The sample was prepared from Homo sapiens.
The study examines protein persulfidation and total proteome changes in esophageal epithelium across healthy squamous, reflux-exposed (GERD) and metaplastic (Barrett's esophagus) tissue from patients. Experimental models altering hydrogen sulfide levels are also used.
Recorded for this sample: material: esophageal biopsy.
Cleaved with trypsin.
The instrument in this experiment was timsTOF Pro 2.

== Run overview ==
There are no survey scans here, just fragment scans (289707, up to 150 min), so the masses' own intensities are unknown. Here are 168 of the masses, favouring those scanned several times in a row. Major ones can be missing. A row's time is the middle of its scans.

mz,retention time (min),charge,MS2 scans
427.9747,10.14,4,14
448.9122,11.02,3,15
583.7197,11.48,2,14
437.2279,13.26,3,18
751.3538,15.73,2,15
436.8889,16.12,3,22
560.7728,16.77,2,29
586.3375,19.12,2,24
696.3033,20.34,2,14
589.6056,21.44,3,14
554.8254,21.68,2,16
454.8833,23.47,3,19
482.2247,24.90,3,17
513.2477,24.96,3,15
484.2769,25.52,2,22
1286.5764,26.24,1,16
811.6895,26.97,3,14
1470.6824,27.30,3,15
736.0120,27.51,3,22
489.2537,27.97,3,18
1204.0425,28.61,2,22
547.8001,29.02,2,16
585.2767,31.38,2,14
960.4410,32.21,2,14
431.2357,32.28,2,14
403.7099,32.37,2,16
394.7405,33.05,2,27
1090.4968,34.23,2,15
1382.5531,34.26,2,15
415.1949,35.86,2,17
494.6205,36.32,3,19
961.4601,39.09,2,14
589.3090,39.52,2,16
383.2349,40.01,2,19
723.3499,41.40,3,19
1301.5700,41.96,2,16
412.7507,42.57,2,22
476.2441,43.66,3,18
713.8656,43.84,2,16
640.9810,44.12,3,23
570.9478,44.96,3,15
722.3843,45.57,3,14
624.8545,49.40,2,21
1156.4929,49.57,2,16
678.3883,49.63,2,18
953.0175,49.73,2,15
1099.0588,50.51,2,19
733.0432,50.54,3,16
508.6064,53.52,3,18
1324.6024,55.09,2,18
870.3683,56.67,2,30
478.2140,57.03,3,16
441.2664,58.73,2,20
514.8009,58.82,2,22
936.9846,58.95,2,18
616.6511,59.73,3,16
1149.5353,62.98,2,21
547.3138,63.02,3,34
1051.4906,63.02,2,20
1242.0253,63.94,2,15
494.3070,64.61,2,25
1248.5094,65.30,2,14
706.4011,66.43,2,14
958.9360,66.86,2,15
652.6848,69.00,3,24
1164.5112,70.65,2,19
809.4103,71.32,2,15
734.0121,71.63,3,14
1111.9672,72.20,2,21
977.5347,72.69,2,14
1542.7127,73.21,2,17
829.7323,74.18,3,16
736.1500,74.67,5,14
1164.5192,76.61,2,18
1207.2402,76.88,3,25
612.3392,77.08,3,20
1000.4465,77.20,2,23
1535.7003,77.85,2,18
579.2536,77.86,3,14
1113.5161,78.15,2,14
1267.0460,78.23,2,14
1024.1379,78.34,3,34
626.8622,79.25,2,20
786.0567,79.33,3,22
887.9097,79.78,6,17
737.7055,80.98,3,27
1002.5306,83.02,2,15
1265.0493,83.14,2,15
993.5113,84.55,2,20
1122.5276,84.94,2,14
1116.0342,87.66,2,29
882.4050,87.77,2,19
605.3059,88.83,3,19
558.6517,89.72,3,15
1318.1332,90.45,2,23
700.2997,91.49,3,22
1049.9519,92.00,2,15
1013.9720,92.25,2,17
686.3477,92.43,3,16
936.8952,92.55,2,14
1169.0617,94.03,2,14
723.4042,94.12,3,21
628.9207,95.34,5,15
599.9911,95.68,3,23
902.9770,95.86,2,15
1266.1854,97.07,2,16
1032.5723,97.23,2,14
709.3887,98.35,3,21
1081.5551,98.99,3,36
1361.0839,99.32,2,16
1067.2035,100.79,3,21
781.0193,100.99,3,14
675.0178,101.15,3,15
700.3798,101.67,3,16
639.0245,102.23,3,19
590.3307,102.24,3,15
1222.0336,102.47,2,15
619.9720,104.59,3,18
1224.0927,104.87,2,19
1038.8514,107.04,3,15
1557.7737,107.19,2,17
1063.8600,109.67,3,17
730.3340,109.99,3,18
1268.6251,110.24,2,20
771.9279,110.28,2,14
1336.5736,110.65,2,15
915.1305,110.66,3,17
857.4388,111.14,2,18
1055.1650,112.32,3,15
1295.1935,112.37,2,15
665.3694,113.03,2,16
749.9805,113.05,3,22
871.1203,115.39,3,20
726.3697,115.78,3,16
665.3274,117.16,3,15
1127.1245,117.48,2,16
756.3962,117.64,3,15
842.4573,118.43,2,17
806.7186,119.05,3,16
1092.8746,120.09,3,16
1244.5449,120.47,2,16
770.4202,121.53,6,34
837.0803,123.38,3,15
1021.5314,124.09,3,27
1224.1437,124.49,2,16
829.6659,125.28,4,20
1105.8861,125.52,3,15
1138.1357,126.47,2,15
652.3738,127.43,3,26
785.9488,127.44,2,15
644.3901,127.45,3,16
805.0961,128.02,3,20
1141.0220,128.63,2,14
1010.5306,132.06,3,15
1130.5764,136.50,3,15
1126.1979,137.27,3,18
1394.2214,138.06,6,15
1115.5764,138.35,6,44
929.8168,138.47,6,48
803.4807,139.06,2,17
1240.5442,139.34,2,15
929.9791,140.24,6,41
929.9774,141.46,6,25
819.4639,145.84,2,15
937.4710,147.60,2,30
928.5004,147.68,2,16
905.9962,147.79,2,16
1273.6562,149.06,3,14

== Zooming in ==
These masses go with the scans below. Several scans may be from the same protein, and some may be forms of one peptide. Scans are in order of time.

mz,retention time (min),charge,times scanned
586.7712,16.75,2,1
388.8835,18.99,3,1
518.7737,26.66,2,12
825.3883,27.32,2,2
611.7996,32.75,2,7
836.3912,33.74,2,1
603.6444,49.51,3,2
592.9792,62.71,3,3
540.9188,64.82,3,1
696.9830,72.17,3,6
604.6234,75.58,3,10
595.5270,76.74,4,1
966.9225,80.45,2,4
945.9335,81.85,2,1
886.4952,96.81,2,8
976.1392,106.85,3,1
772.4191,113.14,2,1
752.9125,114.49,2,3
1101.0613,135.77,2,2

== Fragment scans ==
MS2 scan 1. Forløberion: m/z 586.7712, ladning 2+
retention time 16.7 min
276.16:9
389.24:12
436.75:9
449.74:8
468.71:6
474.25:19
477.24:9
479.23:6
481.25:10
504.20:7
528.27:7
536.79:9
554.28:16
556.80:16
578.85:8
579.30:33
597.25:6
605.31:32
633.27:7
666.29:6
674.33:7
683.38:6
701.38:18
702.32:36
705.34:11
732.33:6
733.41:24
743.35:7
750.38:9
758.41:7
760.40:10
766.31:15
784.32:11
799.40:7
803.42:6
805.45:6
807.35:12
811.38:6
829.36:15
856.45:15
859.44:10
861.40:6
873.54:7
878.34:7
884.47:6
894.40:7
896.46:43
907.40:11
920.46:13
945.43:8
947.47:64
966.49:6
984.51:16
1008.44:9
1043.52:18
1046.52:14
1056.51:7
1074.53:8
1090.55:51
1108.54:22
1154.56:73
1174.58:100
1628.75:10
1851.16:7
Best candidate: EM[Oxidation]YKTDLEK
Certainty: 0.99
Next best: nothing close
Ion assignments:
276.16:9 (y_2)
389.24:12 (y_3)
436.75:9 (?)
449.74:8 (?)
468.71:6 (?)
474.25:19 (?)
477.24:9 (?)
479.23:6 (?)
481.25:10 (?)
504.20:7 (?)
528.27:7 (?)
536.79:9 (?)
554.28:16 (?)
556.80:16 (?)
578.85:8 (?)
579.30:33 (?)
597.25:6 (?)
605.31:32 (y_5)
633.27:7 (?)
666.29:6 (?)
674.33:7 (?)
683.38:6 (?)
701.38:18 (?)
702.32:36 (?)
705.34:11 (?)
732.33:6 (?)
733.41:24 (y_6)
743.35:7 (?)
750.38:9 (?)
758.41:7 (?)
760.40:10 (?)
766.31:15 (b_6-H2O)
784.32:11 (b_6)
799.40:7 (?)
803.42:6 (?)
805.45:6 (?)
807.35:12 (?)
811.38:6 (?)
829.36:15 (?)
856.45:15 (?)
859.44:10 (?)
861.40:6 (?)
873.54:7 (?)
878.34:7 (?)
884.47:6 (?)
894.40:7 (?)
896.46:43 (y_7)
907.40:11 (?)
920.46:13 (?)
945.43:8 (?)
947.47:64 (?)
966.49:6 (?)
984.51:16 (?)
1008.44:9 (b_8-H2O)
1043.52:18 (y_8)
1046.52:14 (?)
1056.51:7 (?)
1074.53:8 (?)
1090.55:51 (?)
1108.54:22 (?)
1154.56:73 (?)
1174.58:100 (?)
1628.75:10 (?)
1851.16:7 (?)

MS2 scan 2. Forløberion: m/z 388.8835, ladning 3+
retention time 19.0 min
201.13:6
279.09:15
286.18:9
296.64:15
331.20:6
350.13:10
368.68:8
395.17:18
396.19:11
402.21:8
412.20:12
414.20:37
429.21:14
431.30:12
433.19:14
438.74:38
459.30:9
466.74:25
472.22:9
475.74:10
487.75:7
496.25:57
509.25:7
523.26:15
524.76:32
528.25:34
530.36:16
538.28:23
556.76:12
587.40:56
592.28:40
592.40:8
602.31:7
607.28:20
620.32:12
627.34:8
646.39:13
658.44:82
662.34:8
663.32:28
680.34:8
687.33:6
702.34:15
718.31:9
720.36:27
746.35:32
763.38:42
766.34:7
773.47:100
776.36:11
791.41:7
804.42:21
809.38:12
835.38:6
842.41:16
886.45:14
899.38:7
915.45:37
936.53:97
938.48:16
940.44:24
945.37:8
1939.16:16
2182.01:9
Best candidate: DLYDAGVKRK
Certainty: 0.99
Next best: nothing close
Ion assignments:
201.13:6 (?)
279.09:15 (?)
286.18:9 (?)
296.64:15 (?)
331.20:6 (?)
350.13:10 (?)
368.68:8 (?)
395.17:18 (?)
396.19:11 (?)
402.21:8 (?)
412.20:12 (?)
414.20:37 (?)
429.21:14 (?)
431.30:12 (?)
433.19:14 (?)
438.74:38 (?)
459.30:9 (?)
466.74:25 (?)
472.22:9 (?)
475.74:10 (?)
487.75:7 (?)
496.25:57 (?)
509.25:7 (?)
523.26:15 (?)
524.76:32 (?)
528.25:34 (?)
530.36:16 (?)
538.28:23 (?)
556.76:12 (?)
587.40:56 (y_5)
592.28:40 (?)
592.40:8 (?)
602.31:7 (?)
607.28:20 (?)
620.32:12 (?)
627.34:8 (?)
646.39:13 (?)
658.44:82 (y_6)
662.34:8 (?)
663.32:28 (?)
680.34:8 (?)
687.33:6 (?)
702.34:15 (?)
718.31:9 (?)
720.36:27 (?)
746.35:32 (?)
763.38:42 (?)
766.34:7 (?)
773.47:100 (y_7)
776.36:11 (?)
791.41:7 (?)
804.42:21 (?)
809.38:12 (?)
835.38:6 (?)
842.41:16 (?)
886.45:14 (?)
899.38:7 (?)
915.45:37 (?)
936.53:97 (y_8)
938.48:16 (?)
940.44:24 (?)
945.37:8 (?)
1939.16:16 (?)
2182.01:9 (?)

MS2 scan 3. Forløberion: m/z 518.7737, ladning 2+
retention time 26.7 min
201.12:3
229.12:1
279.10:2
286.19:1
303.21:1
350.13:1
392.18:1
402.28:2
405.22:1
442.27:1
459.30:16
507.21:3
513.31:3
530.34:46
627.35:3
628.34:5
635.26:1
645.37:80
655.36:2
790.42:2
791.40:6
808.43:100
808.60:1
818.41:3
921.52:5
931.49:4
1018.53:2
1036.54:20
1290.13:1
Compared with scan 2, this peptide measures about 128.10 Da lighter. Moved by the same mass: scan 2's y_5 to 459.30 (y_4 here), y_6 to 530.34 (y_5 here), y_7 to 645.37 (y_6 here), y_8 to 808.43 (y_7 here).
Best candidate: DLYDAGVKR
Certainty: 0.99
Next best: nothing close
Ion assignments:
201.12:3 (a_2)
229.12:1 (b_2)
279.10:2 (YD internal)
286.19:1 (y_2-NH3)
303.21:1 (y_2)
350.13:1 (YDA internal)
392.18:1 (b_3)
402.28:2 (y_3)
405.22:1 (?)
442.27:1 (y_4-NH3)
459.30:16 (y_4)
507.21:3 (b_4)
513.31:3 (y_5-NH3)
530.34:46 (y_5)
627.35:3 (y_6-H2O)
628.34:5 (y_6-NH3)
635.26:1 (b_6)
645.37:80 (y_6)
655.36:2 (?)
790.42:2 (y_7-H2O)
791.40:6 (y_7-NH3)
808.43:100 (y_7)
808.60:1 (?)
818.41:3 (?)
921.52:5 (y_8)
931.49:4 (?)
1018.53:2 (?)
1036.54:20 (parent)
1290.13:1 (?)

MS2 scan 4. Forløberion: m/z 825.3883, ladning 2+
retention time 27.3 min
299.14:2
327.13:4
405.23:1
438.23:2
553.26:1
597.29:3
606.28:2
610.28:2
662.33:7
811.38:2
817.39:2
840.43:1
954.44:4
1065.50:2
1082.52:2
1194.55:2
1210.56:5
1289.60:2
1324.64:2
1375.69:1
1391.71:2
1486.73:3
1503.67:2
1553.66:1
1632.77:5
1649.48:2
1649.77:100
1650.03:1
Best candidate: YYIQQDTKGDYQK
Certainty: 0.99
Next best: nothing close
Ion assignments:
299.14:2 (a_2)
327.13:4 (b_2)
405.23:1 (?)
438.23:2 (y_3)
553.26:1 (y_4)
597.29:3 (?)
606.28:2 (?)
610.28:2 (y_5)
662.33:7 (y_11++)
811.38:2 (b_6)
817.39:2 (?)
840.43:1 (?)
954.44:4 (y_8)
1065.50:2 (y_9-NH3)
1082.52:2 (y_9)
1194.55:2 (b_10-H2O)
1210.56:5 (y_10)
1289.60:2 (?)
1324.64:2 (?)
1375.69:1 (?)
1391.71:2 (?)
1486.73:3 (y_12)
1503.67:2 (b_12)
1553.66:1 (?)
1632.77:5 (?)
1649.48:2 (?)
1649.77:100 (parent)
1650.03:1 (?)

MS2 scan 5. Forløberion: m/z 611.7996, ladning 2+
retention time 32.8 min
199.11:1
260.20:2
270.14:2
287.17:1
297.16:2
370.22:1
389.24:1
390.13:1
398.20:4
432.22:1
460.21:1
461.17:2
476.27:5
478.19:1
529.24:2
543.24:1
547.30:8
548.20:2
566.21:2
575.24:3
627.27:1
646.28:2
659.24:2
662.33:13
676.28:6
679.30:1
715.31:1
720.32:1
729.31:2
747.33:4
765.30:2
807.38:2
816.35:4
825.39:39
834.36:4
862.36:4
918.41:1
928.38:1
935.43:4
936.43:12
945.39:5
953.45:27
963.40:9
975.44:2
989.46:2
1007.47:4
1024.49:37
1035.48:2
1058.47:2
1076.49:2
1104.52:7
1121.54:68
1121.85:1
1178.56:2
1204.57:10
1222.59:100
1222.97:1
Best candidate: TPAQYDASELK
Certainty: 0.99
Next best: nothing close
Ion assignments:
199.11:1 (?)
260.20:2 (y_2)
270.14:2 (b_3)
287.17:1 (?)
297.16:2 (?)
370.22:1 (?)
389.24:1 (y_3)
390.13:1 (?)
398.20:4 (b_4)
432.22:1 (?)
460.21:1 (?)
461.17:2 (?)
476.27:5 (y_4)
478.19:1 (AQYD internal)
529.24:2 (?)
543.24:1 (?)
547.30:8 (y_5)
548.20:2 (?)
566.21:2 (?)
575.24:3 (PAQYD internal)
627.27:1 (?)
646.28:2 (PAQYDA internal)
659.24:2 (?)
662.33:13 (y_6)
676.28:6 (b_6)
679.30:1 (?)
715.31:1 (?)
720.32:1 (?)
729.31:2 (b_7-H2O)
747.33:4 (b_7)
765.30:2 (?)
807.38:2 (y_7-H2O)
816.35:4 (b_8-H2O)
825.39:39 (y_7)
834.36:4 (b_8)
862.36:4 (?)
918.41:1 (?)
928.38:1 (?)
935.43:4 (y_8-H2O)
936.43:12 (y_8-NH3)
945.39:5 (b_9-H2O)
953.45:27 (y_8)
963.40:9 (b_9)
975.44:2 (?)
989.46:2 (?)
1007.47:4 (y_9-NH3)
1024.49:37 (y_9)
1035.48:2 (?)
1058.47:2 (b_10-H2O)
1076.49:2 (b_10)
1104.52:7 (y_10-NH3)
1121.54:68 (y_10)
1121.85:1 (?)
1178.56:2 (?)
1204.57:10 (?)
1222.59:100 (parent)
1222.97:1 (?)

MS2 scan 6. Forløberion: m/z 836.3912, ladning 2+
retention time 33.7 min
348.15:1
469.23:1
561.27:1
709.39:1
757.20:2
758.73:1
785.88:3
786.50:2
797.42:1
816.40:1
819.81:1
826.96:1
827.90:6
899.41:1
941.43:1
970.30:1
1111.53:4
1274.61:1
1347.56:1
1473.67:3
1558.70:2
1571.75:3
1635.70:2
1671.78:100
Best candidate: TPAQYDASELKASM[Dioxidation]K
Certainty: 0.30
Next best: nothing close
Ion assignments:
348.15:1 (?)
469.23:1 (?)
561.27:1 (b_5)
709.39:1 (y_6)
757.20:2 (?)
758.73:1 (?)
785.88:3 (y_14++)
786.50:2 (?)
797.42:1 (?)
816.40:1 (?)
819.81:1 (?)
826.96:1 (?)
827.90:6 (parent-NH3++)
899.41:1 (?)
941.43:1 (?)
970.30:1 (?)
1111.53:4 (y_10)
1274.61:1 (y_11)
1347.56:1 (?)
1473.67:3 (y_13)
1558.70:2 (?)
1571.75:3 (?)
1635.70:2 (?)
1671.78:100 (parent)

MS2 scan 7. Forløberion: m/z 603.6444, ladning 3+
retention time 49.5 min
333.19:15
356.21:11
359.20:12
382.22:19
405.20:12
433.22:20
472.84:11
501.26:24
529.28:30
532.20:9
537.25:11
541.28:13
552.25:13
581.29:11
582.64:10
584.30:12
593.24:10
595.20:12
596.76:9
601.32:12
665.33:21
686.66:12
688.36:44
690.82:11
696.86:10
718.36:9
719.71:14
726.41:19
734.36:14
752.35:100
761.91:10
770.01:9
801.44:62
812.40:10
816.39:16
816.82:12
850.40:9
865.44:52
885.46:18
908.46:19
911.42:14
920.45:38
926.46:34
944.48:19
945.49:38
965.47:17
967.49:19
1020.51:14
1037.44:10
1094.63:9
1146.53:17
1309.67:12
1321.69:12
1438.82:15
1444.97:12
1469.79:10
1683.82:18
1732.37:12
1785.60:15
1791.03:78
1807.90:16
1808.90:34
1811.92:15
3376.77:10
Best candidate: KGTDVPKW[Dioxidation]ISIM[Oxidation]TER
Certainty: 0.90
Next best: nothing close
Ion assignments:
333.19:15 (?)
356.21:11 (?)
359.20:12 (?)
382.22:19 (?)
405.20:12 (y_3)
433.22:20 (y_7++)
472.84:11 (?)
501.26:24 (b_5)
529.28:30 (b_9++)
532.20:9 (?)
537.25:11 (?)
541.28:13 (?)
552.25:13 (y_4)
581.29:11 (b_6-NH3)
582.64:10 (?)
584.30:12 (?)
593.24:10 (?)
595.20:12 (?)
596.76:9 (?)
601.32:12 (y_5-CH4SO)
665.33:21 (y_5)
686.66:12 (?)
688.36:44 (y_6-CH4SO)
690.82:11 (?)
696.86:10 (?)
718.36:9 (?)
719.71:14 (?)
726.41:19 (b_7)
734.36:14 (y_6-H2O)
752.35:100 (y_6)
761.91:10 (?)
770.01:9 (?)
801.44:62 (y_7-CH4SO)
812.40:10 (y_13++)
816.39:16 (?)
816.82:12 (?)
850.40:9 (?)
865.44:52 (y_7)
885.46:18 (?)
908.46:19 (?)
911.42:14 (?)
920.45:38 (?)
926.46:34 (b_8-H2O)
944.48:19 (b_8)
945.49:38 (?)
965.47:17 (?)
967.49:19 (?)
1020.51:14 (?)
1037.44:10 (?)
1094.63:9 (?)
1146.53:17 (?)
1309.67:12 (?)
1321.69:12 (?)
1438.82:15 (?)
1444.97:12 (?)
1469.79:10 (?)
1683.82:18 (?)
1732.37:12 (?)
1785.60:15 (?)
1791.03:78 (?)
1807.90:16 (?)
1808.90:34 (parent)
1811.92:15 (?)
3376.77:10 (?)

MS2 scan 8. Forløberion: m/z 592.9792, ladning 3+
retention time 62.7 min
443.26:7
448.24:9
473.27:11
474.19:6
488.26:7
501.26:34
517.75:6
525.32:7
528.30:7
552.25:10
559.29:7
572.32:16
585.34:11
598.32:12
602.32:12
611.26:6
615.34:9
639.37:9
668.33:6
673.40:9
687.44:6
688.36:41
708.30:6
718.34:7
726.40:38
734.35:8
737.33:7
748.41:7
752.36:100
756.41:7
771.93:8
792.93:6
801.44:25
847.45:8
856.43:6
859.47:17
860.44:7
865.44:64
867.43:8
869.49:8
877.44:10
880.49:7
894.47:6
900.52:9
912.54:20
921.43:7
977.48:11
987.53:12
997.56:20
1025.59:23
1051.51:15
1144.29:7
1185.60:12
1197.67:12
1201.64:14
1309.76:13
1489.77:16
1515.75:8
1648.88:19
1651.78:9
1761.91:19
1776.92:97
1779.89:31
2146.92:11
Relative to scan 7, this peptide measures about 32.00 Da lighter. Shared peaks include scan 7's b_5, b_7, y_4, y_6 and y_7.
Best candidate: KGTDVPKWISIM[Oxidation]TER
Certainty: 0.90
Next best: nothing close
Ion assignments:
443.26:7 (?)
448.24:9 (b_8-NH3++)
473.27:11 (a_5)
474.19:6 (?)
488.26:7 (?)
501.26:34 (b_5)
517.75:6 (y_8-NH3++)
525.32:7 (?)
528.30:7 (?)
552.25:10 (y_4)
559.29:7 (?)
572.32:16 (?)
585.34:11 (?)
598.32:12 (b_6)
602.32:12 (?)
611.26:6 (?)
615.34:9 (?)
639.37:9 (?)
668.33:6 (?)
673.40:9 (?)
687.44:6 (?)
688.36:41 (y_11++)
708.30:6 (?)
718.34:7 (?)
726.40:38 (b_7)
734.35:8 (y_6-H2O)
737.33:7 (?)
748.41:7 (?)
752.36:100 (y_6)
756.41:7 (?)
771.93:8 (?)
792.93:6 (?)
801.44:25 (y_7-CH4SO)
847.45:8 (y_7-H2O)
856.43:6 (?)
859.47:17 (?)
860.44:7 (?)
865.44:64 (y_7)
867.43:8 (?)
869.49:8 (?)
877.44:10 (?)
880.49:7 (?)
894.47:6 (b_8-H2O)
900.52:9 (?)
912.54:20 (?)
921.43:7 (?)
977.48:11 (?)
987.53:12 (?)
997.56:20 (?)
1025.59:23 (b_9)
1051.51:15 (y_8)
1144.29:7 (?)
1185.60:12 (?)
1197.67:12 (?)
1201.64:14 (?)
1309.76:13 (?)
1489.77:16 (?)
1515.75:8 (?)
1648.88:19 (?)
1651.78:9 (?)
1761.91:19 (?)
1776.92:97 (parent)
1779.89:31 (?)
2146.92:11 (?)

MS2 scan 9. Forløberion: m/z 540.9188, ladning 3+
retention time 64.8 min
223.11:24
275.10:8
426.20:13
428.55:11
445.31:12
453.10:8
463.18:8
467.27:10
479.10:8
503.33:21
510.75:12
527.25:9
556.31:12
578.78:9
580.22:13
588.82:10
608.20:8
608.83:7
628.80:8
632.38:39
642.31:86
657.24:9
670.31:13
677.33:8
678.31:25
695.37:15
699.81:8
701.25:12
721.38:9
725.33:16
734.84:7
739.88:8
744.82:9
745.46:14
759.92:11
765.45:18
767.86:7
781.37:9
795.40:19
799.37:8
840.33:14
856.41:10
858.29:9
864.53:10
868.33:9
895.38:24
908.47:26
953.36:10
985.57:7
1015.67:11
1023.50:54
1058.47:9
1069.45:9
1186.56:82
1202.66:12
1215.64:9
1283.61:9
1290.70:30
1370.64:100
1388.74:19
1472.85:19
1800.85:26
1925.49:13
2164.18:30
Best candidate: SYSPYDM[Dioxidation]LESIRK
Certainty: 0.90
Next best: nothing close
Ion assignments:
223.11:24 (a_2)
275.10:8 (?)
426.20:13 (?)
428.55:11 (?)
445.31:12 (?)
453.10:8 (?)
463.18:8 (SPYD internal)
467.27:10 (?)
479.10:8 (?)
503.33:21 (y_4)
510.75:12 (?)
527.25:9 (?)
556.31:12 (?)
578.78:9 (?)
580.22:13 (?)
588.82:10 (?)
608.20:8 (?)
608.83:7 (?)
628.80:8 (?)
632.38:39 (y_5)
642.31:86 (y_10++)
657.24:9 (?)
670.31:13 (?)
677.33:8 (?)
678.31:25 (?)
695.37:15 (?)
699.81:8 (?)
701.25:12 (?)
721.38:9 (?)
725.33:16 (?)
734.84:7 (?)
739.88:8 (?)
744.82:9 (?)
745.46:14 (?)
759.92:11 (?)
765.45:18 (?)
767.86:7 (?)
781.37:9 (?)
795.40:19 (?)
799.37:8 (?)
840.33:14 (?)
856.41:10 (?)
858.29:9 (b_7-H2O)
864.53:10 (?)
868.33:9 (?)
895.38:24 (?)
908.47:26 (y_7)
953.36:10 (?)
985.57:7 (?)
1015.67:11 (?)
1023.50:54 (y_8)
1058.47:9 (?)
1069.45:9 (?)
1186.56:82 (y_9)
1202.66:12 (?)
1215.64:9 (?)
1283.61:9 (y_10)
1290.70:30 (?)
1370.64:100 (y_11)
1388.74:19 (?)
1472.85:19 (?)
1800.85:26 (?)
1925.49:13 (?)
2164.18:30 (?)

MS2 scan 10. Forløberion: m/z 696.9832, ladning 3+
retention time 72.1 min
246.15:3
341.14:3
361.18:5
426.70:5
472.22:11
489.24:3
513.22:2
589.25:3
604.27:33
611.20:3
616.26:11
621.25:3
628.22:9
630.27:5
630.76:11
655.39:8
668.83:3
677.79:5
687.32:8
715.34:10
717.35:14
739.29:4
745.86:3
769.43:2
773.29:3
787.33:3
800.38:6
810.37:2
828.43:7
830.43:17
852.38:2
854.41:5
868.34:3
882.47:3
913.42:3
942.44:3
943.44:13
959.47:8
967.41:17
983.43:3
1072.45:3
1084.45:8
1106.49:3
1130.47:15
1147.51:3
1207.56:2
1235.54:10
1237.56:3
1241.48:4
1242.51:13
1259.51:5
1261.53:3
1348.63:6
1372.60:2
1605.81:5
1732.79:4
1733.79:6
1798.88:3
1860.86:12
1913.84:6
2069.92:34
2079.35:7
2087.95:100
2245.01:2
Best candidate: RAEDGSVIDYELIDQDAR and an aluminium ion in place of three protons (+23.958 Da), position not fixed by the fragments
Certainty: 0.90
Next best: nothing close
Ion assignments:
246.15:3 (y_2)
341.14:3 (?)
361.18:5 (y_3)
426.70:5 (?)
472.22:11 (b_4)
489.24:3 (y_4)
513.22:2 (?)
589.25:3 (?)
604.27:33 (y_5)
611.20:3 (?)
616.26:11 (b_6)
621.25:3 (b_11-H2O++)
628.22:9 (?)
630.27:5 (b_11++)
630.76:11 (?)
655.39:8 (?)
668.83:3 (?)
677.79:5 (b_12-H2O++)
687.32:8 (?)
715.34:10 (b_7)
717.35:14 (y_6)
739.29:4 (?)
745.86:3 (?)
769.43:2 (?)
773.29:3 (?)
787.33:3 (?)
800.38:6 (?)
810.37:2 (?)
828.43:7 (b_8)
830.43:17 (y_7)
852.38:2 (?)
854.41:5 (?)
868.34:3 (?)
882.47:3 (?)
913.42:3 (?)
942.44:3 (?)
943.44:13 (b_9)
959.47:8 (?)
967.41:17 (?)
983.43:3 (y_8)
1072.45:3 (?)
1084.45:8 (?)
1106.49:3 (b_10)
1130.47:15 (?)
1147.51:3 (?)
1207.56:2 (?)
1235.54:10 (?)
1237.56:3 (?)
1241.48:4 (b_11-H2O)
1242.51:13 (b_11-NH3)
1259.51:5 (b_11)
1261.53:3 (y_10)
1348.63:6 (?)
1372.60:2 (b_12)
1605.81:5 (?)
1732.79:4 (y_15)
1733.79:6 (y_15 isotope)
1798.88:3 (?)
1860.86:12 (?)
1913.84:6 (?)
2069.92:34 (?)
2079.35:7 (?)
2087.95:100 (?)
2245.01:2 (?)

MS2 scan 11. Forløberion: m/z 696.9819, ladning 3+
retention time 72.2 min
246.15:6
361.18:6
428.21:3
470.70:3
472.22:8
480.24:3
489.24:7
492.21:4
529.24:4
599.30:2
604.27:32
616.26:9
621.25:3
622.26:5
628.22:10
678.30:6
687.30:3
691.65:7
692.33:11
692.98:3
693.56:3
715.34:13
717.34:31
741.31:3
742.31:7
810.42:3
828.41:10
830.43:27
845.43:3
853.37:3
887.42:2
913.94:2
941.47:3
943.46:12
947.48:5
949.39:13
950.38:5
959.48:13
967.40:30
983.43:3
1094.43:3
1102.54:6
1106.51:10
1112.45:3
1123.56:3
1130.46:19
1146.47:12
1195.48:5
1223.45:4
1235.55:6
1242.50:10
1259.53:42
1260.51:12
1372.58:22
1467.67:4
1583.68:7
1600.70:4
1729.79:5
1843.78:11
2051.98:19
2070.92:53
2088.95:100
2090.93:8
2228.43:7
The same precursor as scan 10 and at about the same time. The peaks in common include scan 10's b_12, y_2, y_3, y_4, y_5, y_6, y_7 and y_8.
Best candidate: RAEDGSVIDYELIDQDAR plus an aluminium ion in place of three protons (+23.958 Da), site not determined
Certainty: 0.90
Next best: nothing close
Ion assignments:
246.15:6 (y_2)
361.18:6 (y_3)
428.21:3 (?)
470.70:3 (?)
472.22:8 (b_4)
480.24:3 (?)
489.24:7 (y_4)
492.21:4 (y_8++)
529.24:4 (b_5)
599.30:2 (?)
604.27:32 (y_5)
616.26:9 (b_6)
621.25:3 (b_11-H2O++)
622.26:5 (y_10-H2O++)
628.22:10 (?)
678.30:6 (b_12-NH3++)
687.30:3 (?)
691.65:7 (?)
692.33:11 (?)
692.98:3 (?)
693.56:3 (?)
715.34:13 (b_7)
717.34:31 (y_6)
741.31:3 (?)
742.31:7 (?)
810.42:3 (b_8-H2O)
828.41:10 (b_8)
830.43:27 (y_7)
845.43:3 (?)
853.37:3 (?)
887.42:2 (?)
913.94:2 (?)
941.47:3 (?)
943.46:12 (b_9)
947.48:5 (?)
949.39:13 (b_17-NH3++)
950.38:5 (?)
959.48:13 (?)
967.40:30 (?)
983.43:3 (y_8)
1094.43:3 (?)
1102.54:6 (?)
1106.51:10 (b_10)
1112.45:3 (?)
1123.56:3 (?)
1130.46:19 (?)
1146.47:12 (y_9)
1195.48:5 (?)
1223.45:4 (?)
1235.55:6 (?)
1242.50:10 (b_11-NH3)
1259.53:42 (b_11)
1260.51:12 (?)
1372.58:22 (b_12)
1467.67:4 (b_13-H2O)
1583.68:7 (b_14-NH3)
1600.70:4 (b_14)
1729.79:5 (?)
1843.78:11 (b_16)
2051.98:19 (?)
2070.92:53 (?)
2088.95:100 (?)
2090.93:8 (?)
2228.43:7 (?)

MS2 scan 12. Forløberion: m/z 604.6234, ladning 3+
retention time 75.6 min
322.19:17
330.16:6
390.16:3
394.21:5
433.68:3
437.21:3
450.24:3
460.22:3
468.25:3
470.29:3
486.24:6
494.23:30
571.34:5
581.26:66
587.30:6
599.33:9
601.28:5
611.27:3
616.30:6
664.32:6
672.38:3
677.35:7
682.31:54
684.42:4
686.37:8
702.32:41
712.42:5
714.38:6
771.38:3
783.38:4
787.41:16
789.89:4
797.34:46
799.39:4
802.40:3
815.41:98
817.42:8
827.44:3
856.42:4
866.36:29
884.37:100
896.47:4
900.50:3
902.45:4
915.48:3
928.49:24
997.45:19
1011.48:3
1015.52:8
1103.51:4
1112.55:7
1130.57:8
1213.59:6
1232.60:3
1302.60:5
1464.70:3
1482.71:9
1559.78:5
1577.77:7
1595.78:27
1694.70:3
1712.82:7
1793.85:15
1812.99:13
Best candidate: TDLEKDIISDTSGDFR
Certainty: 0.99
Next best: nothing close
Ion assignments:
322.19:17 (y_2)
330.16:6 (b_3)
390.16:3 (y_7-H2O++)
394.21:5 (?)
433.68:3 (y_8-H2O++)
437.21:3 (y_3)
450.24:3 (?)
460.22:3 (?)
468.25:3 (?)
470.29:3 (?)
486.24:6 (?)
494.23:30 (y_4)
571.34:5 (?)
581.26:66 (y_5)
587.30:6 (b_5)
599.33:9 (?)
601.28:5 (?)
611.27:3 (?)
616.30:6 (b_11++)
664.32:6 (?)
672.38:3 (?)
677.35:7 (?)
682.31:54 (y_6)
684.42:4 (?)
686.37:8 (?)
702.32:41 (b_6)
712.42:5 (?)
714.38:6 (?)
771.38:3 (?)
783.38:4 (?)
787.41:16 (a_7)
789.89:4 (y_14-NH3++)
797.34:46 (y_7)
799.39:4 (?)
802.40:3 (?)
815.41:98 (b_7)
817.42:8 (?)
827.44:3 (?)
856.42:4 (?)
866.36:29 (y_8-H2O)
884.37:100 (y_8)
896.47:4 (?)
900.50:3 (a_8)
902.45:4 (?)
915.48:3 (?)
928.49:24 (b_8)
997.45:19 (y_9)
1011.48:3 (?)
1015.52:8 (b_9)
1103.51:4 (?)
1112.55:7 (b_10-H2O)
1130.57:8 (?)
1213.59:6 (b_11-H2O)
1232.60:3 (?)
1302.60:5 (?)
1464.70:3 (y_13-H2O)
1482.71:9 (y_13)
1559.78:5 (?)
1577.77:7 (y_14-H2O)
1595.78:27 (y_14)
1694.70:3 (?)
1712.82:7 (?)
1793.85:15 (?)
1812.99:13 (?)

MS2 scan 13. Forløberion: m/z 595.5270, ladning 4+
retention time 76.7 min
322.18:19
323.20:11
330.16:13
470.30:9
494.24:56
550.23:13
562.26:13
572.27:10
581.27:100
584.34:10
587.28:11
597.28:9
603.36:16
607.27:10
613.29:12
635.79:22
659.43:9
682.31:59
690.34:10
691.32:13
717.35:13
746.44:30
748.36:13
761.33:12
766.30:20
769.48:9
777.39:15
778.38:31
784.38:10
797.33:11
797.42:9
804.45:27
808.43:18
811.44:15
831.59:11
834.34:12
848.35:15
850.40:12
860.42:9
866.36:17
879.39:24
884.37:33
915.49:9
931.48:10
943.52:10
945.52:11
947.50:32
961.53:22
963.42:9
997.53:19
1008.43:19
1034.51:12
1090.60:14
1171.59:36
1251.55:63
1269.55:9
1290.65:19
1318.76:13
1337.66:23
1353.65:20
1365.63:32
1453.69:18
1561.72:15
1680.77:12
Against scan 12, this peptide measures about 567.23 Da heavier. Shared peaks include that scan's y_2, y_4, y_5, y_6, y_7 and y_8. Shifted by that mass: scan 12's b_6 to 1269.55 (b_10 here).
Best candidate: EM[Oxidation]YKTDLEKDIISDTSGDFR
Certainty: 0.90
Next best: nothing close
Ion assignments:
322.18:19 (y_2)
323.20:11 (?)
330.16:13 (TDL internal)
470.30:9 (?)
494.24:56 (y_4)
550.23:13 (b_4-H2O)
562.26:13 (?)
572.27:10 (?)
581.27:100 (y_5)
584.34:10 (?)
587.28:11 (?)
597.28:9 (?)
603.36:16 (?)
607.27:10 (?)
613.29:12 (y_11++)
635.79:22 (?)
659.43:9 (?)
682.31:59 (y_6)
690.34:10 (?)
691.32:13 (?)
717.35:13 (?)
746.44:30 (?)
748.36:13 (b_12++)
761.33:12 (?)
766.30:20 (b_6-H2O)
769.48:9 (?)
777.39:15 (?)
778.38:31 (?)
784.38:10 (?)
797.33:11 (y_7)
797.42:9 (?)
804.45:27 (?)
808.43:18 (?)
811.44:15 (?)
831.59:11 (?)
834.34:12 (?)
848.35:15 (?)
850.40:12 (?)
860.42:9 (?)
866.36:17 (y_8-H2O)
879.39:24 (b_7-H2O)
884.37:33 (y_8)
915.49:9 (?)
931.48:10 (?)
943.52:10 (?)
945.52:11 (?)
947.50:32 (?)
961.53:22 (?)
963.42:9 (b_17-NH3++)
997.53:19 (?)
1008.43:19 (b_8-H2O)
1034.51:12 (?)
1090.60:14 (?)
1171.59:36 (?)
1251.55:63 (b_10-H2O)
1269.55:9 (b_10)
1290.65:19 (?)
1318.76:13 (?)
1337.66:23 (?)
1353.65:20 (y_12)
1365.63:32 (b_11-NH3)
1453.69:18 (?)
1561.72:15 (?)
1680.77:12 (b_14-NH3)

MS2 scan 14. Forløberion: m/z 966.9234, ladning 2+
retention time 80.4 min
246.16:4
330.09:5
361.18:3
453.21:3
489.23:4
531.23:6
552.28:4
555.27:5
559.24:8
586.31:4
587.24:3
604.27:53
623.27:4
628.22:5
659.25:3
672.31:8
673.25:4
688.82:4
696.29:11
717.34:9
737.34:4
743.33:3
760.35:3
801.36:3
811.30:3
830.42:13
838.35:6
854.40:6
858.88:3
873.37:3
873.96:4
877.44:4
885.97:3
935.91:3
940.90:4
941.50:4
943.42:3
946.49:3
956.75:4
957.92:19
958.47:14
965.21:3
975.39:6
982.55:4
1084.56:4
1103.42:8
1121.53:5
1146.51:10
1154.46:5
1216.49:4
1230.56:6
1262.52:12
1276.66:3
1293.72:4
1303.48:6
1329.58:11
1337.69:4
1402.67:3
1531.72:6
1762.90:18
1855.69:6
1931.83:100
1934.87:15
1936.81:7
Relative to scan 11, this peptide measures about 156.09 Da lighter. Shared peaks include scan 11's y_2, y_3, y_5, y_6 and y_7. Shifted by that mass: that scan's b_7 to 559.24 (b_6 here), b_8 to 672.31 (b_7 here), b_11 to 1103.42 (b_10 here), b_12 to 1216.49 (b_11 here).
Best candidate: AEDGSVIDYELIDQDAR with an aluminium ion in place of three protons (+23.958 Da) (unlocalised)
Certainty: 0.90
Next best: nothing close
Ion assignments:
246.16:4 (y_2)
330.09:5 (?)
361.18:3 (y_3)
453.21:3 (?)
489.23:4 (?)
531.23:6 (?)
552.28:4 (?)
555.27:5 (?)
559.24:8 (b_6)
586.31:4 (?)
587.24:3 (y_5-NH3)
604.27:53 (y_5)
623.27:4 (?)
628.22:5 (?)
659.25:3 (?)
672.31:8 (b_7)
673.25:4 (?)
688.82:4 (?)
696.29:11 (?)
717.34:9 (y_6)
737.34:4 (y_12++)
743.33:3 (?)
760.35:3 (?)
801.36:3 (?)
811.30:3 (?)
830.42:13 (y_7)
838.35:6 (?)
854.40:6 (?)
858.88:3 (?)
873.37:3 (?)
873.96:4 (?)
877.44:4 (?)
885.97:3 (?)
935.91:3 (?)
940.90:4 (?)
941.50:4 (?)
943.42:3 (?)
946.49:3 (?)
956.75:4 (?)
957.92:19 (parent-H2O++)
958.47:14 (?)
965.21:3 (?)
975.39:6 (?)
982.55:4 (?)
1084.56:4 (?)
1103.42:8 (b_10)
1121.53:5 (?)
1146.51:10 (y_9)
1154.46:5 (?)
1216.49:4 (b_11)
1230.56:6 (?)
1262.52:12 (?)
1276.66:3 (?)
1293.72:4 (?)
1303.48:6 (?)
1329.58:11 (b_12)
1337.69:4 (?)
1402.67:3 (?)
1531.72:6 (?)
1762.90:18 (?)
1855.69:6 (?)
1931.83:100 (?)
1934.87:15 (?)
1936.81:7 (?)

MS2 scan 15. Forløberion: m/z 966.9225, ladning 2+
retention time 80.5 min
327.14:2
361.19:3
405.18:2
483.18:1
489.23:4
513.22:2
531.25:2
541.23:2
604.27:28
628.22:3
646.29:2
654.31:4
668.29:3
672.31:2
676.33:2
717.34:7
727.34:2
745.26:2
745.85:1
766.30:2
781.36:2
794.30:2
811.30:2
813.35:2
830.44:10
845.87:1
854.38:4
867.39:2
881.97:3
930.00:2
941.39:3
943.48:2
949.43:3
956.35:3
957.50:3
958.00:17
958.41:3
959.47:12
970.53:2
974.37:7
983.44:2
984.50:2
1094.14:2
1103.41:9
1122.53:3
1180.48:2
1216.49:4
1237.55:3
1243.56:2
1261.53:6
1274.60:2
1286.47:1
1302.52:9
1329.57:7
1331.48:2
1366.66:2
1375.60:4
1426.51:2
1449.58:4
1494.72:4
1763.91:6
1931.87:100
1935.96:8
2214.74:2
Best candidate: AEDGSVIDYELIDQDAR + an aluminium ion in place of three protons (+23.958 Da) (site open)
Certainty: 0.40
Next best: nothing close
Ion assignments:
327.14:2 (?)
361.19:3 (y_3)
405.18:2 (?)
483.18:1 (?)
489.23:4 (?)
513.22:2 (?)
531.25:2 (?)
541.23:2 (b_6-H2O)
604.27:28 (y_5)
628.22:3 (?)
646.29:2 (?)
654.31:4 (b_7-H2O)
668.29:3 (?)
672.31:2 (b_7)
676.33:2 (?)
717.34:7 (y_6)
727.34:2 (?)
745.26:2 (?)
745.85:1 (?)
766.30:2 (?)
781.36:2 (?)
794.30:2 (?)
811.30:2 (b_8)
813.35:2 (?)
830.44:10 (y_7)
845.87:1 (?)
854.38:4 (?)
867.39:2 (?)
881.97:3 (?)
930.00:2 (?)
941.39:3 (?)
943.48:2 (?)
949.43:3 (?)
956.35:3 (b_9-H2O)
957.50:3 (?)
958.00:17 (?)
958.41:3 (parent-NH3++)
959.47:12 (y_8)
970.53:2 (?)
974.37:7 (b_9)
983.44:2 (?)
984.50:2 (?)
1094.14:2 (?)
1103.41:9 (b_10)
1122.53:3 (y_9)
1180.48:2 (?)
1216.49:4 (b_11)
1237.55:3 (?)
1243.56:2 (?)
1261.53:6 (y_10)
1274.60:2 (?)
1286.47:1 (?)
1302.52:9 (?)
1329.57:7 (b_12)
1331.48:2 (?)
1366.66:2 (?)
1375.60:4 (?)
1426.51:2 (?)
1449.58:4 (?)
1494.72:4 (?)
1763.91:6 (?)
1931.87:100 (?)
1935.96:8 (?)
2214.74:2 (?)

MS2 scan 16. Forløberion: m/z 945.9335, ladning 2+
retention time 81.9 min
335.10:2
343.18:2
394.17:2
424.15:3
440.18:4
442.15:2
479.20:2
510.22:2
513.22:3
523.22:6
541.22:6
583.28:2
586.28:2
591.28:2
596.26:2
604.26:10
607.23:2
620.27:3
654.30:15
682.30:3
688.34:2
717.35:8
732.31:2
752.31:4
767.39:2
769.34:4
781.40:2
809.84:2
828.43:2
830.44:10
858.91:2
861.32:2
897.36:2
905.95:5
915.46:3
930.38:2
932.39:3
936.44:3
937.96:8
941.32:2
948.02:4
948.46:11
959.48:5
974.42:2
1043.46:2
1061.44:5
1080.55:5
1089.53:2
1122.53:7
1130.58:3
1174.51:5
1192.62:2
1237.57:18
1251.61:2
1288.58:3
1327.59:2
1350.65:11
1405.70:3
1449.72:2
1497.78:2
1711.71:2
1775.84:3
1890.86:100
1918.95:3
Best candidate: AED[Dehydrated]GSVIDYELIDQDAR
Certainty: 0.40
Next best: AEDGS[Dehydrated]VIDYELIDQDAR [0.25]; AE[Dehydrated]DGSVIDYELIDQDAR [0.25]
Ion assignments for the leading candidate:
335.10:2 (?)
343.18:2 (?)
394.17:2 (?)
424.15:3 (?)
440.18:4 (?)
442.15:2 (b_5)
479.20:2 (?)
510.22:2 (?)
513.22:3 (?)
523.22:6 (b_6-H2O)
541.22:6 (b_6)
583.28:2 (?)
586.28:2 (?)
591.28:2 (?)
596.26:2 (?)
604.26:10 (y_5)
607.23:2 (?)
620.27:3 (?)
654.30:15 (b_7)
682.30:3 (?)
688.34:2 (?)
717.35:8 (y_6)
732.31:2 (?)
752.31:4 (?)
767.39:2 (?)
769.34:4 (b_8)
781.40:2 (?)
809.84:2 (?)
828.43:2 (?)
830.44:10 (y_7)
858.91:2 (?)
861.32:2 (?)
897.36:2 (?)
905.95:5 (?)
915.46:3 (?)
930.38:2 (?)
932.39:3 (b_9)
936.44:3 (?)
937.96:8 (?)
941.32:2 (?)
948.02:4 (?)
948.46:11 (?)
959.48:5 (y_8)
974.42:2 (?)
1043.46:2 (?)
1061.44:5 (b_10)
1080.55:5 (?)
1089.53:2 (?)
1122.53:7 (y_9)
1130.58:3 (?)
1174.51:5 (b_11)
1192.62:2 (?)
1237.57:18 (y_10)
1251.61:2 (?)
1288.58:3 (?)
1327.59:2 (?)
1350.65:11 (y_11)
1405.70:3 (?)
1449.72:2 (y_12)
1497.78:2 (?)
1711.71:2 (?)
1775.84:3 (?)
1890.86:100 (parent)
1918.95:3 (?)

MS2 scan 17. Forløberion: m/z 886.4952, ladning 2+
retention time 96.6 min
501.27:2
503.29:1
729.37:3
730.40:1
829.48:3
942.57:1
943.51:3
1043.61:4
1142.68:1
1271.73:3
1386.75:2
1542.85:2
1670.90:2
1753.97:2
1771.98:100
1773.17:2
Best candidate: TKGVDEVTIVNILTNR
Certainty: 0.99
Next best: nothing close
Ion assignments:
501.27:2 (b_5)
503.29:1 (y_4)
729.37:3 (b_7)
730.40:1 (y_6)
829.48:3 (y_7)
942.57:1 (y_8)
943.51:3 (b_9)
1043.61:4 (y_9)
1142.68:1 (y_10)
1271.73:3 (y_11)
1386.75:2 (y_12)
1542.85:2 (y_14)
1670.90:2 (?)
1753.97:2 (?)
1771.98:100 (parent)
1773.17:2 (?)

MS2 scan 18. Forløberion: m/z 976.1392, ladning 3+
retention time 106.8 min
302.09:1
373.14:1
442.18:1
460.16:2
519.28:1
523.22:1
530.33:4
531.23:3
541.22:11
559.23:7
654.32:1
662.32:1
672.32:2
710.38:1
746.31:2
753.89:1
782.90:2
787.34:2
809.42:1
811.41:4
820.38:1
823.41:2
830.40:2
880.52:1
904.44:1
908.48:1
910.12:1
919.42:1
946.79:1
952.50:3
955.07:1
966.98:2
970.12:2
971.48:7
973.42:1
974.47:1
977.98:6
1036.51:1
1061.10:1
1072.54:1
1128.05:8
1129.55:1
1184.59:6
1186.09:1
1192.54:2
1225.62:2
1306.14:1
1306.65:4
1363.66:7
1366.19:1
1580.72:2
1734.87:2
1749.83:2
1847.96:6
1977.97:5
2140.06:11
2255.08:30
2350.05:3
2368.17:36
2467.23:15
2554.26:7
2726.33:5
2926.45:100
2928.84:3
Relative to scan 14, this peptide measures about 993.56 Da heavier. Recurring here: scan 14's b_6 and b_7. Moved by the same mass: scan 14's y_9 to 2140.06 (y_18 here).
Best candidate: AEDGSVIDYELIDQDARDLYDAGVKR
Certainty: 0.90
Next best: nothing close
Ion assignments:
302.09:1 (?)
373.14:1 (b_4)
442.18:1 (?)
460.16:2 (b_5)
519.28:1 (?)
523.22:1 (?)
530.33:4 (y_5)
531.23:3 (?)
541.22:11 (b_6-H2O)
559.23:7 (b_6)
654.32:1 (b_7-H2O)
662.32:1 (?)
672.32:2 (b_7)
710.38:1 (?)
746.31:2 (?)
753.89:1 (y_13++)
782.90:2 (?)
787.34:2 (b_8)
809.42:1 (?)
811.41:4 (y_14++)
820.38:1 (?)
823.41:2 (?)
830.40:2 (?)
880.52:1 (?)
904.44:1 (?)
908.48:1 (?)
910.12:1 (?)
919.42:1 (?)
946.79:1 (?)
952.50:3 (?)
955.07:1 (?)
966.98:2 (?)
970.12:2 (parent-H2O+++)
971.48:7 (?)
973.42:1 (?)
974.47:1 (?)
977.98:6 (?)
1036.51:1 (?)
1061.10:1 (?)
1072.54:1 (?)
1128.05:8 (y_19++)
1129.55:1 (?)
1184.59:6 (y_20++)
1186.09:1 (?)
1192.54:2 (b_11)
1225.62:2 (y_21-NH3++)
1306.14:1 (y_23++)
1306.65:4 (y_23++ isotope)
1363.66:7 (y_24++)
1366.19:1 (?)
1580.72:2 (?)
1734.87:2 (y_15)
1749.83:2 (?)
1847.96:6 (y_16)
1977.97:5 (?)
2140.06:11 (y_18)
2255.08:30 (y_19)
2350.05:3 (?)
2368.17:36 (y_20)
2467.23:15 (y_21)
2554.26:7 (y_22)
2726.33:5 (y_24)
2926.45:100 (?)
2928.84:3 (?)

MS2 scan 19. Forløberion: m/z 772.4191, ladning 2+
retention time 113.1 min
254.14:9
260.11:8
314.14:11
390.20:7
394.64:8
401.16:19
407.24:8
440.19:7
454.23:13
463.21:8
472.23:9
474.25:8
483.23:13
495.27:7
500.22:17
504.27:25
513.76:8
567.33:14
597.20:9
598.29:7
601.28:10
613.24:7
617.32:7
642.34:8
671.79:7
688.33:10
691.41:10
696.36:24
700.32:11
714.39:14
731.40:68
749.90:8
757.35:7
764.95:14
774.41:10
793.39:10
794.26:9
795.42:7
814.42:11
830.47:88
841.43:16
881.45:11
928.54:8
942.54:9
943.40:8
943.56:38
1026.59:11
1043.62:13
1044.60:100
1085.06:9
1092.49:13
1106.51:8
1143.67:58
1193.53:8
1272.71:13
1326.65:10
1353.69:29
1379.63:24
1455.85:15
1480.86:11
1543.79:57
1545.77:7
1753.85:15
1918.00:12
Best candidate: GVDEVTIVNILTN[Deamidated]R
Certainty: 0.80
Next best: GVDEVTIVN[Deamidated]ILTNR [0.10]
Ion assignments for the leading candidate:
254.14:9 (?)
260.11:8 (?)
314.14:11 (?)
390.20:7 (?)
394.64:8 (?)
401.16:19 (b_4)
407.24:8 (?)
440.19:7 (?)
454.23:13 (?)
463.21:8 (?)
472.23:9 (?)
474.25:8 (?)
483.23:13 (?)
495.27:7 (?)
500.22:17 (?)
504.27:25 (y_4)
513.76:8 (?)
567.33:14 (?)
597.20:9 (?)
598.29:7 (?)
601.28:10 (b_6)
613.24:7 (?)
617.32:7 (?)
642.34:8 (?)
671.79:7 (?)
688.33:10 (?)
691.41:10 (?)
696.36:24 (b_7-H2O)
700.32:11 (?)
714.39:14 (y_6-NH3)
731.40:68 (y_6)
749.90:8 (?)
757.35:7 (?)
764.95:14 (?)
774.41:10 (?)
793.39:10 (?)
794.26:9 (?)
795.42:7 (b_8-H2O)
814.42:11 (?)
830.47:88 (y_7)
841.43:16 (?)
881.45:11 (?)
928.54:8 (?)
942.54:9 (?)
943.40:8 (?)
943.56:38 (y_8)
1026.59:11 (y_9-H2O)
1043.62:13 (?)
1044.60:100 (y_9)
1085.06:9 (?)
1092.49:13 (?)
1106.51:8 (?)
1143.67:58 (y_10)
1193.53:8 (?)
1272.71:13 (y_11)
1326.65:10 (?)
1353.69:29 (?)
1379.63:24 (?)
1455.85:15 (?)
1480.86:11 (?)
1543.79:57 (?)
1545.77:7 (?)
1753.85:15 (?)
1918.00:12 (?)

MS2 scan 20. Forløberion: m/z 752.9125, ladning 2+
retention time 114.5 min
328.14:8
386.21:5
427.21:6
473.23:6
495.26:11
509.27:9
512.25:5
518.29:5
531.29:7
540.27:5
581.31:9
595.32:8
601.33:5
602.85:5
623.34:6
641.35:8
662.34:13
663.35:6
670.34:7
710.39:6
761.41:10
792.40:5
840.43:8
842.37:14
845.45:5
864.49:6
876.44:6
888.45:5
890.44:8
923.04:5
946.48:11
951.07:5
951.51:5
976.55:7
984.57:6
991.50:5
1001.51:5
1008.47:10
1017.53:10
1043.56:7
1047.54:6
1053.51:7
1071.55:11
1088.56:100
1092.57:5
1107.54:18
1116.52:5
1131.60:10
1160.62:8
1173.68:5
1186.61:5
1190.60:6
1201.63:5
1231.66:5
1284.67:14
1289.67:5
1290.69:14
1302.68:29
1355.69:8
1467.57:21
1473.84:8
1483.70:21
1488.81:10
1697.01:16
Best candidate: LTPTEVKDYLAAIA
Certainty: 0.99
Next best: nothing close
Ion assignments:
328.14:8 (?)
386.21:5 (?)
427.21:6 (?)
473.23:6 (?)
495.26:11 (?)
509.27:9 (?)
512.25:5 (?)
518.29:5 (?)
531.29:7 (?)
540.27:5 (?)
581.31:9 (?)
595.32:8 (?)
601.33:5 (?)
602.85:5 (?)
623.34:6 (b_6-H2O)
641.35:8 (b_6)
662.34:13 (?)
663.35:6 (?)
670.34:7 (?)
710.39:6 (?)
761.41:10 (?)
792.40:5 (?)
840.43:8 (?)
842.37:14 (?)
845.45:5 (?)
864.49:6 (y_8)
876.44:6 (?)
888.45:5 (?)
890.44:8 (?)
923.04:5 (?)
946.48:11 (?)
951.07:5 (?)
951.51:5 (?)
976.55:7 (?)
984.57:6 (?)
991.50:5 (?)
1001.51:5 (?)
1008.47:10 (?)
1017.53:10 (?)
1043.56:7 (?)
1047.54:6 (b_9)
1053.51:7 (?)
1071.55:11 (?)
1088.56:100 (?)
1092.57:5 (y_10)
1107.54:18 (?)
1116.52:5 (?)
1131.60:10 (?)
1160.62:8 (b_10)
1173.68:5 (?)
1186.61:5 (?)
1190.60:6 (?)
1201.63:5 (?)
1231.66:5 (b_11)
1284.67:14 (b_12-H2O)
1289.67:5 (?)
1290.69:14 (y_12)
1302.68:29 (b_12)
1355.69:8 (?)
1467.57:21 (?)
1473.84:8 (?)
1483.70:21 (?)
1488.81:10 (?)
1697.01:16 (?)

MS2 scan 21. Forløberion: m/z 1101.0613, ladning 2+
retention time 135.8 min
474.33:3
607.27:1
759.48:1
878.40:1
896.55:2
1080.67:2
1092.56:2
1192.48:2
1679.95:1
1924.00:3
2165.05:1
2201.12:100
Best candidate: YNEDLELEDAIHTAILTLK
Certainty: 0.90
Next best: nothing close
Ion assignments:
474.33:3 (y_4)
607.27:1 (?)
759.48:1 (y_7)
878.40:1 (?)
896.55:2 (y_8)
1080.67:2 (y_10)
1092.56:2 (parent-NH3++)
1192.48:2 (b_10)
1679.95:1 (y_15)
1924.00:3 (y_17)
2165.05:1 (?)
2201.12:100 (parent)

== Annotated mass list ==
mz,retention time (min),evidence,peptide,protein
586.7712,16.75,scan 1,EM[Oxidation]YKTDLEK,ANXA2 (or a close relative)
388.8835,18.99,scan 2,DLYDAGVKRK,ANXA2 (or a close relative)
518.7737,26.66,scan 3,DLYDAGVKR,ANXA2 (or a close relative)
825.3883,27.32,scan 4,YYIQQDTKGDYQK,ANXA2 (or a close relative)
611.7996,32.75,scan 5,TPAQYDASELK,ANXA2 (or a close relative)
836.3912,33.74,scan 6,TPAQYDASELKASM[Dioxidation]K (only a guess),"ANXA2 (or a close relative), if the peptide is right"
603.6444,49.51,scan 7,KGTDVPKW[Dioxidation]ISIM[Oxidation]TER,ANXA2 (or a close relative)
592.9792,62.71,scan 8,KGTDVPKWISIM[Oxidation]TER,ANXA2 (or a close relative)
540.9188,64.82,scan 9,SYSPYDM[Dioxidation]LESIRK,ANXA2 (or a close relative)
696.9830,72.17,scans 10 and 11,RAEDGSVIDYELIDQDAR + an aluminium ion in place of three protons (+23.958 Da) (site open),ANXA2
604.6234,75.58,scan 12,TDLEKDIISDTSGDFR,ANXA2 (or a close relative)
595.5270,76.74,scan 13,EM[Oxidation]YKTDLEKDIISDTSGDFR,ANXA2 (or a close relative)
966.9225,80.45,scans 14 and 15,AEDGSVIDYELIDQDAR with an aluminium ion in place of three protons (+23.958 Da); the site is not settled,ANXA2
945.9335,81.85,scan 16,AED[Dehydrated]GSVIDYELIDQDAR (site uncertain),ANXA2
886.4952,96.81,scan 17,TKGVDEVTIVNILTNR,ANXA2
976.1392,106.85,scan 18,AEDGSVIDYELIDQDARDLYDAGVKR,ANXA2
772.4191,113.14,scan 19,GVDEVTIVNILTN[Deamidated]R (site uncertain),ANXA2
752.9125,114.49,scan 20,LTPTEVKDYLAAIA,PSMA2
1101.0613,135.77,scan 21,YNEDLELEDAIHTAILTLK,PSMA2

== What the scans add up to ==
- Scans 1, 2, 3, 4, 5, 7, 8, 9, 10, 11, 12, 13, 14, 16, 17, 18 and 19: 14 peptides of Annexin A2 (ANXA2, P07355). These scans cover residues 48-63, 105-115, 149-168, 179-220, 234-246 and 317-329 of its 339 residues. 9 of the peptides could also come from a close relative. Scans 6 and 15 may belong here too.
- Scans 20 and 21: 2 peptides of Proteasome subunit alpha type-2 (PSMA2, P25787). These scans cover residues 178-196 and 221-234 of its 234 residues.